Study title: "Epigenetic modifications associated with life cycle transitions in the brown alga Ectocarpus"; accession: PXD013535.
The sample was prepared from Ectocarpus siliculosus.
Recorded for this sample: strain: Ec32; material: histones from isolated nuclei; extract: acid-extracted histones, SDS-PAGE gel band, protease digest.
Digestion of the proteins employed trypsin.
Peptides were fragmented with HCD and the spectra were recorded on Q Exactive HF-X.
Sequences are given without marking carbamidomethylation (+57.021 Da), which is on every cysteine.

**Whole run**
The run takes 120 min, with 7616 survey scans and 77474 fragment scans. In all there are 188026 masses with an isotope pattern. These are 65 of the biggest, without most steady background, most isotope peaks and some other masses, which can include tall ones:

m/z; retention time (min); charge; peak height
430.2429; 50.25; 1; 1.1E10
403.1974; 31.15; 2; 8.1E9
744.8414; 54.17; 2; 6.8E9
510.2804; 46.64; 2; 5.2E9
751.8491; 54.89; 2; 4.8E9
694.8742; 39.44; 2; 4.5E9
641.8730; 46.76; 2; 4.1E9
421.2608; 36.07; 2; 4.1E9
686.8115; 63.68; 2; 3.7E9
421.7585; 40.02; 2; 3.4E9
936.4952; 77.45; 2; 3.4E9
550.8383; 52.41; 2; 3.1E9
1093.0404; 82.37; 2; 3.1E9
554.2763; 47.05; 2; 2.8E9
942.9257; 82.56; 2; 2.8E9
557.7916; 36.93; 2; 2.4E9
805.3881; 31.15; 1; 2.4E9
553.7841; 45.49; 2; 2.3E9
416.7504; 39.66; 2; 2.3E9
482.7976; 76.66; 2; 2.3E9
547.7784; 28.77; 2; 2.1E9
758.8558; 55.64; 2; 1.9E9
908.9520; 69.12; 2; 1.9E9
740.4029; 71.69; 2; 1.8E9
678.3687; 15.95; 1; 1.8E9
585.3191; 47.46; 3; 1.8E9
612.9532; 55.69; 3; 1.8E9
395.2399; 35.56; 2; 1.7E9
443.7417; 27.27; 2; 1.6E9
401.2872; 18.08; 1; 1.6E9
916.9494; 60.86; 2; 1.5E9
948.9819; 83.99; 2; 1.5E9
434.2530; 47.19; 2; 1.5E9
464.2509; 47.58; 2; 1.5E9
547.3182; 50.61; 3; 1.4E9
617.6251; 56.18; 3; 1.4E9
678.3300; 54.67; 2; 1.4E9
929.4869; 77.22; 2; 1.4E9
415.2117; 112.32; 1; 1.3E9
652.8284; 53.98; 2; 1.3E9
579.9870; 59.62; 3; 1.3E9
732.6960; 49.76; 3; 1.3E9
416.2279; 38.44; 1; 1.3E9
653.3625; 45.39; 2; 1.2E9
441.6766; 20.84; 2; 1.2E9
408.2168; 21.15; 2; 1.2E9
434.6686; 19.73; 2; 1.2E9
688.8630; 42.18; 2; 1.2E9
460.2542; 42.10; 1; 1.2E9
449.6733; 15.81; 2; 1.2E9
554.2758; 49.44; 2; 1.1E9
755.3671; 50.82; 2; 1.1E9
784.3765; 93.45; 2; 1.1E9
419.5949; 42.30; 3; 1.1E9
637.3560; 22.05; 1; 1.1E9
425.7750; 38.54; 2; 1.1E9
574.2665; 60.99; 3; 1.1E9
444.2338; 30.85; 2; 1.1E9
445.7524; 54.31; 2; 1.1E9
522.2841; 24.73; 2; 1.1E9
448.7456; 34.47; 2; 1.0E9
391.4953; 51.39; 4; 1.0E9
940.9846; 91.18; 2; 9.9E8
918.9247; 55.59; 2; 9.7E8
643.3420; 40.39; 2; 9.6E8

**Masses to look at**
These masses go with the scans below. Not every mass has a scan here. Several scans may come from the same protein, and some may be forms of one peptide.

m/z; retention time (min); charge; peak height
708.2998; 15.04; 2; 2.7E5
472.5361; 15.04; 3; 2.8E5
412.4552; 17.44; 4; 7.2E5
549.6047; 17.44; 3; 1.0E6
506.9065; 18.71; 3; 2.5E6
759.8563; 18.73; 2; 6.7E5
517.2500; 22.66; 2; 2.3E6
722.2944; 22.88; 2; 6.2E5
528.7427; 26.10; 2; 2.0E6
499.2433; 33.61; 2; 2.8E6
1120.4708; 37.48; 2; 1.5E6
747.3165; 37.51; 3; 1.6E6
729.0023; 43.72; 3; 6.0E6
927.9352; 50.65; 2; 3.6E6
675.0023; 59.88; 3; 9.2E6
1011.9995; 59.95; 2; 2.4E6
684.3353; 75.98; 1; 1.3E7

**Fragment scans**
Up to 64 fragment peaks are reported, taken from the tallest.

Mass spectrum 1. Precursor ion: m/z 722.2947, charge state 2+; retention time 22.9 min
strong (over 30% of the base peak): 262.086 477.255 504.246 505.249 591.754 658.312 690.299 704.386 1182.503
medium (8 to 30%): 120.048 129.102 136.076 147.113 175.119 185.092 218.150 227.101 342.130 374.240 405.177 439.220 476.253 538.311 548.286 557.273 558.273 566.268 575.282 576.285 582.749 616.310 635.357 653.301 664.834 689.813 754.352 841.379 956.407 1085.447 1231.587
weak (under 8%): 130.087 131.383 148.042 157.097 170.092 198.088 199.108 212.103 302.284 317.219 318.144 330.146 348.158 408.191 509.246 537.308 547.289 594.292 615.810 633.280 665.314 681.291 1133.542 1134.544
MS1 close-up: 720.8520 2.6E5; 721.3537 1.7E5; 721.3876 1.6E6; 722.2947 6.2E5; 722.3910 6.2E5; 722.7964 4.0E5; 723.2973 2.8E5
Peptide call: GGM[Oxidation]PEDSTSGGGGYR
Match confidence: 99%
From: RRM domain-containing protein (Esi_0005_0014, D8LNL8)
Identified fragments:
y1 +R	175.119
y5	509.246
y6 +G	566.268
y7 +S	653.301
y8 +T	754.352
y9 +S	841.379
y10 +D	956.407
y11 +E	1085.447
y12 +P	1182.503
y12++	591.754
b3 +GGM[Oxidation]	262.086
y7-H2O++	318.144
y12-H2O++	582.749
b3-CH4SO	198.088
prec-CH4SO++	690.299
int(PED)	342.130
imm. Y	136.076

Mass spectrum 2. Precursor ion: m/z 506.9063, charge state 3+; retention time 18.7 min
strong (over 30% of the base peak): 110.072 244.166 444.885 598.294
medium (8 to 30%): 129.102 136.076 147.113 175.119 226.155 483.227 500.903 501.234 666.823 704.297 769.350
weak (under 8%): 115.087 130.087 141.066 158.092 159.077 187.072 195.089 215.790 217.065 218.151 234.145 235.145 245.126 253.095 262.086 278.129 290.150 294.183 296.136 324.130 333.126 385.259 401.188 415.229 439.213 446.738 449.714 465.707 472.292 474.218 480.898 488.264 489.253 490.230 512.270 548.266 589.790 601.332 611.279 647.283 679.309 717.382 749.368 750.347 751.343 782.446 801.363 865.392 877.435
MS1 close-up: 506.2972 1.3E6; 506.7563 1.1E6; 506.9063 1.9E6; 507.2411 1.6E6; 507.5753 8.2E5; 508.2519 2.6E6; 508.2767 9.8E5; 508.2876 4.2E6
Peptide call: ADHGDREHESPLR
Match confidence: 99%
From: RRM domain-containing protein (Esi_0005_0014, D8LNL8)
Identified fragments:
y1 +R	175.119
y3 +PL	385.259
y4 +S	472.292
y5 +E	601.332
y8++ +REH	512.270
y10++ +GD	598.294
y11++ +H	666.823
y11+++	444.885
y12+++ +D	483.227
b2 +AD	187.072
b3 +H	324.130
y1-NH3	158.092
y10-NH3++	589.790
a2	159.077
a3	296.136
prec-H2O+++	500.903
prec-NH3+++	501.234
imm. H	110.072

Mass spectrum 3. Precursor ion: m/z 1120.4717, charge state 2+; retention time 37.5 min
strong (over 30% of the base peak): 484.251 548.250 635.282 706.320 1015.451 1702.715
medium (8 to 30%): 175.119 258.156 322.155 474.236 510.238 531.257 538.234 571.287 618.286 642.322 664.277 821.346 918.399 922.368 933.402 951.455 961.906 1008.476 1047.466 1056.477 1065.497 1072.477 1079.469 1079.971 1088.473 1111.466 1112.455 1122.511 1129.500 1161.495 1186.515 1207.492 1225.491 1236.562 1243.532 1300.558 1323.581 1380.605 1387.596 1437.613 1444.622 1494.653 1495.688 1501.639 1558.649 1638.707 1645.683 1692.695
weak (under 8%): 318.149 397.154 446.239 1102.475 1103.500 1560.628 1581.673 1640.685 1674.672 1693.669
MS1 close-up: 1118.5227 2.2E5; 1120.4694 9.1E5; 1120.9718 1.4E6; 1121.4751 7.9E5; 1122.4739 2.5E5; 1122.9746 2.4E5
Peptide call: LGM[Oxidation]GYGSGGGSGGGGGPPDASPEM[Oxidation]R
Match confidence: 99%
From: RRM domain-containing protein (Esi_0005_0014, D8LNL8)
Identified fragments:
y1 +R	175.119
y2 +M[Oxidation]	322.155
y4 +PE	548.250
y5 +S	635.282
y6 +A	706.320
y7 +D	821.346
y8 +P	918.399
y9 +P	1015.451
y10 +G	1072.477
y11 +G	1129.500
y12 +G	1186.515
y13 +G	1243.532
y14 +G	1300.558
y15 +S	1387.596
y16 +G	1444.622
y17 +G	1501.639
y18 +G	1558.649
y19 +S	1645.683
y20 +G	1702.715
y21++ +Y	933.402
y22++ +G	961.906
b3 +LGM[Oxidation]	318.149
b5 +GY	538.234
b16	1225.491
b21	1692.695
y2-CH4SO	258.156
y4-CH4SO	484.251
y5-CH4SO	571.287
y6-CH4SO	642.322
y9-CH4SO	951.455
y10-CH4SO	1008.476
y11-CH4SO	1065.497
y11-NH3	1112.455
y14-CH4SO	1236.562
y18-CH4SO	1494.653
y20-CH4SO	1638.707
b5-CH4SO	474.236
b6-CH4SO	531.257
b7-CH4SO	618.286
b7-H2O	664.277
b11-H2O	922.368
b16-CH4SO	1161.495
b16-H2O	1207.492
b21-H2O	1674.672
a5	510.238
prec-CH4SO++	1088.473

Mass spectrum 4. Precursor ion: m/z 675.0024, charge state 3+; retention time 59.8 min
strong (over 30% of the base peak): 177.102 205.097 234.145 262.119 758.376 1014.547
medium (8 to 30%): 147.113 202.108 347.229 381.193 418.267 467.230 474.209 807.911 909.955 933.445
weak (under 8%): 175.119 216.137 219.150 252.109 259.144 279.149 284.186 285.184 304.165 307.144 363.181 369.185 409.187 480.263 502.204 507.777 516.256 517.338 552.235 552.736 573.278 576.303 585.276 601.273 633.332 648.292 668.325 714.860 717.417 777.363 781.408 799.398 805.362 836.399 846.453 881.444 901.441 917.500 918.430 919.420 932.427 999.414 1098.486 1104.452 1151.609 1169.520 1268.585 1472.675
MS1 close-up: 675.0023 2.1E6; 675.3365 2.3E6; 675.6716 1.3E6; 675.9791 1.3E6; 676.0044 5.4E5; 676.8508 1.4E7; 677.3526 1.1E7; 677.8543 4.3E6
Peptide call: GFGFVSYNHPAEAEVAISK
Match confidence: 99%
From: RRM domain-containing protein (Esi_0005_0014, D8LNL8)
Identified fragments:
y1 +K	147.113
y2 +S	234.145
y3 +I	347.229
y4 +A	418.267
y5 +V	517.338
y7 +AE	717.417
y8 +E	846.453
y9 +A	917.500
y10 +P	1014.547
y10++	507.777
y11 +H	1151.609
y11++	576.303
y12++ +N	633.332
y13++ +Y	714.860
y14++ +S	758.376
y15++ +V	807.911
y16++ +F	881.444
y17++ +G	909.955
b2 +GF	205.097
b3 +G	262.119
b4 +F	409.187
y2-H2O	216.137
y15-NH3++	799.398
y17-NH3++	901.441
a2	177.102
a4	381.193
int(NH)	252.109
int(GFV)	304.165
int(SYNH)	502.204

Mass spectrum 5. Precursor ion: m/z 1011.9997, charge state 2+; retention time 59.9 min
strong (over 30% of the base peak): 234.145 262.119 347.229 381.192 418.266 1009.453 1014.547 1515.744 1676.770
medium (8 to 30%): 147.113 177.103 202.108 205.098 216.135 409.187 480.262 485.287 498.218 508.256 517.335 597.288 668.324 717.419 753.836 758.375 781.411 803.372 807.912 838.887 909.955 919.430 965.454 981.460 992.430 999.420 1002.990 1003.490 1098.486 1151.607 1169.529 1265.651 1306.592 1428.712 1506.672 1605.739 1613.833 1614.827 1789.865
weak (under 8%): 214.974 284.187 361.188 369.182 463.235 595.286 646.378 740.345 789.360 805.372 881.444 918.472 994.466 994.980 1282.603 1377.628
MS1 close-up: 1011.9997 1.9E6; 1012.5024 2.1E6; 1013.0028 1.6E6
Same neutral mass as scan 4, in a different charge state and at about the same time. Shared peaks include scan 4's y5, y7, y10, y11, y14++, y15++, y16++ and y17++.
Peptide call: GFGFVSYNHPAEAEVAISK
Match confidence: 99%
From: RRM domain-containing protein (Esi_0005_0014, D8LNL8)
Identified fragments:
y1 +K	147.113
y2 +S	234.145
y3 +I	347.229
y4 +A	418.266
y5 +V	517.335
y6 +E	646.378
y7 +A	717.419
y10 +PAE	1014.547
y11 +H	1151.607
y12 +N	1265.651
y13 +Y	1428.712
y14 +S	1515.744
y14++	758.375
y15 +V	1614.827
y15++	807.912
y16++ +F	881.444
y17++ +G	909.955
b2 +GF	205.098
b3 +G	262.119
b4 +F	409.187
b5 +V	508.256
b6 +S	595.286
b9 +YNH	1009.453
b12 +PAE	1306.592
b13 +A	1377.628
b14 +E	1506.672
b14++	753.836
b15 +V	1605.739
b15++	803.372
b16 +A	1676.770
b16++	838.887
b17 +I	1789.865
y2-H2O	216.135
b7-H2O	740.345
b9-NH3	992.430
a2	177.103
a4	381.192
a5	480.262
a9	981.460
prec-H2O++	1002.990
prec-NH3++	1003.490
int(PAEAE)	498.218
int(PAEAEV)	597.288

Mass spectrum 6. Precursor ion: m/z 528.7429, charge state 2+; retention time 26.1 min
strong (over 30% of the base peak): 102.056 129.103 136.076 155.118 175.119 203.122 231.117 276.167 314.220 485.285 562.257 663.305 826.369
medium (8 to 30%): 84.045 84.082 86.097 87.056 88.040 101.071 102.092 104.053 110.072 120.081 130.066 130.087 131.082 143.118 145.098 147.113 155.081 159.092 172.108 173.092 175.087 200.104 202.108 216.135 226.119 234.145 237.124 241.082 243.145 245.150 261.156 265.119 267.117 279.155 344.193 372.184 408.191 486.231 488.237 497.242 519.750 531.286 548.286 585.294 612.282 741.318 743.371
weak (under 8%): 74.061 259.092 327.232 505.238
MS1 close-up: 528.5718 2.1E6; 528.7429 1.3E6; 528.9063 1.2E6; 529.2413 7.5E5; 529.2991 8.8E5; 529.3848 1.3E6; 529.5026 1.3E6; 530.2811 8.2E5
Peptide call: VMYTGGGDTR
Match confidence: 99%
From: RRM domain-containing protein (Esi_0005_0014, D8LNL8)
Identified fragments:
y1 +R	175.119
y2 +T	276.167
y5 +GGD	505.238
y6 +G	562.257
y7 +T	663.305
y8 +Y	826.369
b2 +VM	231.117
a2	203.122
imm. T	74.061
imm. D	88.040
imm. M	104.053
imm. Y	136.076
Probable co-eluting peptide: NKQDVEEEGFM[Oxidation]GGK (3+), giving y1 147.113, b2 243.145, y3 261.156, y4 408.191, b4 486.231, y6 612.282

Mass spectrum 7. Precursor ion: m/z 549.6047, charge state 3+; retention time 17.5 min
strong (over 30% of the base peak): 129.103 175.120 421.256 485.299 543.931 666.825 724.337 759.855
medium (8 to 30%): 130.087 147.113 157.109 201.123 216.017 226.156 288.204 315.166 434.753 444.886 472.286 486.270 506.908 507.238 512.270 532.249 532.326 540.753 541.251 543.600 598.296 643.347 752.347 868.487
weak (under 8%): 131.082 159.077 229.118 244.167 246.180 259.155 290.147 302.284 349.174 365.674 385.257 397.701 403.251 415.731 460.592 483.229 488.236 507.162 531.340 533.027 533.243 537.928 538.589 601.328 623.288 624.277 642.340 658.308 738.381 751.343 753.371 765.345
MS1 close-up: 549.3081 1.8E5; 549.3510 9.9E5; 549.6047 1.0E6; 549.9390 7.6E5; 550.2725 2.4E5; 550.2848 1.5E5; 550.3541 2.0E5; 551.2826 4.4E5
Against scan 2, this peptide measures about 128.10 Da heavier. The peaks in common include scan 2's y3, y4, y5, y8++, y10++, y11++, y11+++ and y12+++. Shifted by that mass: that scan's b2 to 315.166 (b3 here).
Peptide call: KADHGDREHESPLR
Match confidence: 99%
From: RRM domain-containing protein (Esi_0005_0014, D8LNL8)
Identified fragments:
y1 +R	175.120
y2 +L	288.204
y3 +P	385.257
y4 +S	472.286
y5 +E	601.328
y6 +H	738.381
y8++ +RE	512.270
y10++ +GD	598.296
y11++ +H	666.825
y11+++	444.886
y12++ +D	724.337
y12+++	483.229
y13++ +A	759.855
y13+++	506.908
b3 +KAD	315.166
b6 +HGD	624.277
y1-H2O	157.109
y11-NH3++	658.308
y13-NH3++	751.343
prec-H2O+++	543.600
prec-NH3+++	543.931
y13+++ isotope	507.238

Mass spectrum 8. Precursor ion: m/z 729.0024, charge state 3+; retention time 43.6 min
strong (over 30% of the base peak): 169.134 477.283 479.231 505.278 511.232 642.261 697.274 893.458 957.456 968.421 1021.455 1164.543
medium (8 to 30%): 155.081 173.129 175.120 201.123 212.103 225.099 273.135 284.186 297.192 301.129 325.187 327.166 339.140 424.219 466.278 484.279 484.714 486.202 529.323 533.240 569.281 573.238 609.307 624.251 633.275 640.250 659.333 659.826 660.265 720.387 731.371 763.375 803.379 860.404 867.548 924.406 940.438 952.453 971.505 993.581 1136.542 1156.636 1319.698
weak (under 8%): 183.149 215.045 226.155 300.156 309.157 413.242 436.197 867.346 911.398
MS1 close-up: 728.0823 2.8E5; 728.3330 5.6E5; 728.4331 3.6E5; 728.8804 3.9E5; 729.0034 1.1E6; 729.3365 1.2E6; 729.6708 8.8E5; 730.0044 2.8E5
Peptide call: SHNFSSPPGGPVPGGIGGM[Oxidation]GGM[Oxidation]R
Match confidence: 99%
From: RRM domain-containing protein (Esi_0005_0014, D8LNL8)
Identified fragments:
y1 +R	175.120
y4 +GGM[Oxidation]	436.197
y6 +GM[Oxidation]	640.250
y7 +G	697.274
y10 +GGI	924.406
y11 +P	1021.455
y11++	511.232
y17++	763.375
b2 +SH	225.099
b3 +N	339.140
b4 +F	486.202
b5 +S	573.238
b6 +S	660.265
b9 +PPG	911.398
b10 +G	968.421
b10++	484.714
b11++ +P	533.240
b12 +V	1164.543
y7-CH4SO	633.275
y9-CH4SO	803.379
y10-CH4SO	860.404
y11-CH4SO	957.456
y11-CH4SO++	479.231
y17-CH4SO++	731.371
b6-H2O	642.261
a12	1136.542
int(PGG)	212.103
int(PPGG)	309.157
int(PGGI)	325.187
int(PPGGPV)	505.278

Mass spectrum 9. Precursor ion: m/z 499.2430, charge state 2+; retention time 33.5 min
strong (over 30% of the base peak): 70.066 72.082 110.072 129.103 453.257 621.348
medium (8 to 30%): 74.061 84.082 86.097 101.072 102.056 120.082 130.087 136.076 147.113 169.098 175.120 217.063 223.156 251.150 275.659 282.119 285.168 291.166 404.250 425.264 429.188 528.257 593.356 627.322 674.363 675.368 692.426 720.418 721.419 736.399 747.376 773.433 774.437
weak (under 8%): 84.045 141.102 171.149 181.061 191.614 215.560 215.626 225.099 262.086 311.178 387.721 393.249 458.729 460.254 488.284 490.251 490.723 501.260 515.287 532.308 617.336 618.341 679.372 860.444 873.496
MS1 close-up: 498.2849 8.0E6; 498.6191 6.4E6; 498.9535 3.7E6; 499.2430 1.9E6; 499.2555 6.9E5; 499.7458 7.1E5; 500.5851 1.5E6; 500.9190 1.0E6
Peptide call: M[Oxidation]NGFQIGSK
Match confidence: 99%
From: RRM domain-containing protein (Esi_0005_0014, D8LNL8)
Identified fragments:
y1 +K	147.113
y3 +GS	291.166
y4 +I	404.250
y5 +Q	532.308
y6 +F	679.372
y7 +G	736.399
b2 +M[Oxidation]N	262.086
y1-H2O	129.103
y1-NH3	130.087
y5-NH3	515.287
imm. Q-NH3	84.045
imm. K-NH3	84.082
imm. L/I	86.097
imm. Q	101.072
imm. F	120.082
Probable co-eluting peptide: RGAPAPAVVGSHFVK (3+), giving b3 285.168, y3 393.249, b5 453.257, y5 617.336, b7 621.348, y6 674.363, b8 720.418, y7 773.433

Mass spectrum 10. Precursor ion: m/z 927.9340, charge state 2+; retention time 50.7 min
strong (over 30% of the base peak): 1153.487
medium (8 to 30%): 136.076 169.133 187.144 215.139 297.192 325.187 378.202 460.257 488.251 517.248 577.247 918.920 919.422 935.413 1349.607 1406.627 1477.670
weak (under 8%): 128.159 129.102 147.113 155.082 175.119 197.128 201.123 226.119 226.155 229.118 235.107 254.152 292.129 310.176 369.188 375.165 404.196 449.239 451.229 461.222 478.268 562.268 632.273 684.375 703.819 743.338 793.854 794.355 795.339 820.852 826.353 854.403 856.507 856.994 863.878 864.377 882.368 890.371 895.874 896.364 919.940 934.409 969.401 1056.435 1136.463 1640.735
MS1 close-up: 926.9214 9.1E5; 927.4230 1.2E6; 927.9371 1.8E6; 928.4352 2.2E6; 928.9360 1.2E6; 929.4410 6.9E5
Peptide call: TIYAGPVPSSSYDGGGGGGR
Match confidence: 99%
From: RRM domain-containing protein (Esi_0005_0014, D8LNL8)
Identified fragments:
y1 +R	175.119
y7	517.248
y8 +D	632.273
y9 +Y	795.339
y10 +S	882.368
y11 +S	969.401
y12 +S	1056.435
y13 +P	1153.487
y13++	577.247
y15 +PV	1349.607
y16 +G	1406.627
y16++	703.819
y17 +A	1477.670
y18 +Y	1640.735
b2 +TI	215.139
b3 +Y	378.202
b4 +A	449.239
y13-NH3	1136.463
b2-H2O	197.128
b5-H2O	488.251
b7-H2O	684.375
a2	187.144
prec-NH3++	919.422
int(GP)	155.082
int(AGP)	226.119
int(YA)	235.107
int(YAG)	292.129
int(AGPV)	325.187
imm. Y	136.076

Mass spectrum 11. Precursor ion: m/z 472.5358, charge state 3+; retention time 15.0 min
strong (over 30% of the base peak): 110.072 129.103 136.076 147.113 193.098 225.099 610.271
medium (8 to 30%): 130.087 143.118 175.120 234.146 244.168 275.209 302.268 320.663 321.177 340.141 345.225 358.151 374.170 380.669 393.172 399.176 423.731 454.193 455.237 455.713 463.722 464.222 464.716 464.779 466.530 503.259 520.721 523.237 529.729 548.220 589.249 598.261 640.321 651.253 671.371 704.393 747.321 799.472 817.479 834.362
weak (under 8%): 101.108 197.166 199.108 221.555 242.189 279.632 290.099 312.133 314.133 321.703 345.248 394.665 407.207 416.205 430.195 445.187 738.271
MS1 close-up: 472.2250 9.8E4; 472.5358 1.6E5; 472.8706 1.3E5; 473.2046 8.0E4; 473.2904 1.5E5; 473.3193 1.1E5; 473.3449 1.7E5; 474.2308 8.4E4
Peptide call: GYHSHSHSSDSSK
Match confidence: 99%
From: RRM domain-containing protein (Esi_0005_0014, D8LNL8)
Identified fragments:
y1 +K	147.113
y2 +S	234.146
y3 +S	321.177
y5 +SD	523.237
y6 +S	610.271
y7 +H	747.321
y7++	374.170
y8 +S	834.362
y10++ +SH	529.729
y11++ +H	598.261
y11+++	399.176
b3 +GYH	358.151
b4 +S	445.187
b10++	548.220
y1-H2O	129.103
y1-NH3	130.087
y10-H2O++	520.721
y11-H2O++	589.249
b3-H2O	340.141
b7-H2O++	394.665
a2	193.098
prec-H2O+++	466.530
int(HS)	225.099
int(SSD)	290.099
int(SHS)	312.133
imm. K	101.108
imm. H	110.072
imm. Y	136.076

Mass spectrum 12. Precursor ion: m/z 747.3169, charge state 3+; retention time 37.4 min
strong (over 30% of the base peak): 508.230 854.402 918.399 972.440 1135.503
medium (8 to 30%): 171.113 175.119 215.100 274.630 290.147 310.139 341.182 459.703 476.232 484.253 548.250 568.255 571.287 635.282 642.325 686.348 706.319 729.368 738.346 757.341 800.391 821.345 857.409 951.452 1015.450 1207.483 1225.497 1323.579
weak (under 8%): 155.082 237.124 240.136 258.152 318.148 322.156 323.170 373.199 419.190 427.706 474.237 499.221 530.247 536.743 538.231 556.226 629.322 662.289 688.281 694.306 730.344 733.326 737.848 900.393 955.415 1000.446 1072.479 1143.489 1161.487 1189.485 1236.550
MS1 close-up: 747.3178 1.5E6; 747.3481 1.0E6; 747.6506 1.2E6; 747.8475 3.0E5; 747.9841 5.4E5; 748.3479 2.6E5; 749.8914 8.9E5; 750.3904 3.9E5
Same neutral mass as scan 3, at another charge and at about the same time. Shared peaks include that scan's y2, y4, y5, y6, y7, y8, y9 and y10.
Peptide call: LGM[Oxidation]GYGSGGGSGGGGGPPDASPEM[Oxidation]R
Match confidence: 99%
From: RRM domain-containing protein (Esi_0005_0014, D8LNL8)
Identified fragments:
y1 +R	175.119
y2 +M[Oxidation]	322.156
y4 +PE	548.250
y4++	274.630
y5 +S	635.282
y6 +A	706.319
y7 +D	821.345
y8 +P	918.399
y8++	459.703
y9 +P	1015.450
y9++	508.230
y10 +G	1072.479
y10++	536.743
y15++	694.306
b2 +LG	171.113
b3 +M[Oxidation]	318.148
b5 +GY	538.231
b16	1225.497
y4-CH4SO	484.253
y5-CH4SO	571.287
y6-CH4SO	642.325
y8-CH4SO	854.402
y8-H2O	900.393
y8-CH4SO++	427.706
y9-CH4SO	951.452
y9-CH4SO++	476.232
y9-H2O++	499.221
b5-CH4SO	474.237
b16-CH4SO	1161.487
b16-H2O	1207.483
int(GP)	155.082
int(PPD)	310.139

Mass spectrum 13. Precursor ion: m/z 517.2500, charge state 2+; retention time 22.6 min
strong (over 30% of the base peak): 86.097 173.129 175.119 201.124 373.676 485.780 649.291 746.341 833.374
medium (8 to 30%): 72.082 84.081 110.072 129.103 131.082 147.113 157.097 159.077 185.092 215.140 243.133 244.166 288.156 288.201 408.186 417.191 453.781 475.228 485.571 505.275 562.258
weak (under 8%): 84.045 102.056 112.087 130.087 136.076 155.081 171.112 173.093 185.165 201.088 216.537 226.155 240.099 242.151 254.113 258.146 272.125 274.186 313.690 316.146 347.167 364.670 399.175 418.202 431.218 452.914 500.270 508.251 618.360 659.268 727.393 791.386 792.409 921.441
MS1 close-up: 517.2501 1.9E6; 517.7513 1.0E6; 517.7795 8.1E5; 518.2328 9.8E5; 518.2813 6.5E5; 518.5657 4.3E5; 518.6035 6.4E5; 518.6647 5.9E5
Peptide call: SLSPSSGAGDR
Match confidence: 99%
From: RRM domain-containing protein (Esi_0005_0014, D8LNL8)
Identified fragments:
y1 +R	175.119
y3 +GD	347.167
y4 +A	418.202
y5 +G	475.228
y6 +S	562.258
y7 +S	649.291
y8 +P	746.341
y8++	373.676
y9 +S	833.374
y9++	417.191
b2 +SL	201.124
b3 +S	288.156
y7-H2O++	316.146
y8-H2O++	364.670
y9-H2O++	408.186
a2	173.129
int(SP-CO)	157.097
int(SP)	185.092
int(SPS-H2O)	254.113
int(SPS)	272.125
imm. L/I	86.097
imm. R-NH3	112.087

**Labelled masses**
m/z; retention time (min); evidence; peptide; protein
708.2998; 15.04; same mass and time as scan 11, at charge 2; GYHSHSHSSDSSK; RRM domain-containing protein (D8LNL8)
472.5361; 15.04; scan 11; GYHSHSHSSDSSK; RRM domain-containing protein (D8LNL8)
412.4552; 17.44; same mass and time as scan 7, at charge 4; KADHGDREHESPLR; RRM domain-containing protein (D8LNL8)
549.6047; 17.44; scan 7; KADHGDREHESPLR; RRM domain-containing protein (D8LNL8)
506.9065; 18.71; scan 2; ADHGDREHESPLR; RRM domain-containing protein (D8LNL8)
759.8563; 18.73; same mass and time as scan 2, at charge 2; ADHGDREHESPLR; RRM domain-containing protein (D8LNL8)
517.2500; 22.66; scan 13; SLSPSSGAGDR; RRM domain-containing protein (D8LNL8)
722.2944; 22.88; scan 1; GGM[Oxidation]PEDSTSGGGGYR; RRM domain-containing protein (D8LNL8)
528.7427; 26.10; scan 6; VMYTGGGDTR; RRM domain-containing protein (D8LNL8)
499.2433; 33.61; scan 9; M[Oxidation]NGFQIGSK; RRM domain-containing protein (D8LNL8)
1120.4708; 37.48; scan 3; LGM[Oxidation]GYGSGGGSGGGGGPPDASPEM[Oxidation]R; RRM domain-containing protein (D8LNL8)
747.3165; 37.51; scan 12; LGM[Oxidation]GYGSGGGSGGGGGPPDASPEM[Oxidation]R; RRM domain-containing protein (D8LNL8)
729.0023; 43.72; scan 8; SHNFSSPPGGPVPGGIGGM[Oxidation]GGM[Oxidation]R; RRM domain-containing protein (D8LNL8)
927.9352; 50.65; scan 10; TIYAGPVPSSSYDGGGGGGR; RRM domain-containing protein (D8LNL8)
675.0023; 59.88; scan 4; GFGFVSYNHPAEAEVAISK; RRM domain-containing protein (D8LNL8)
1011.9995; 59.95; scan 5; GFGFVSYNHPAEAEVAISK; RRM domain-containing protein (D8LNL8)
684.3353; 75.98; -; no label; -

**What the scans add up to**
- Scans 1, 2, 3, 4, 5, 6, 7, 8, 9, 10, 11, 12 and 13: 11 peptides of RRM domain-containing protein (Esi_0005_0014, D8LNL8). These scans cover residues 269-302, 367-394, 402-415 and 447-529 of its 583 residues.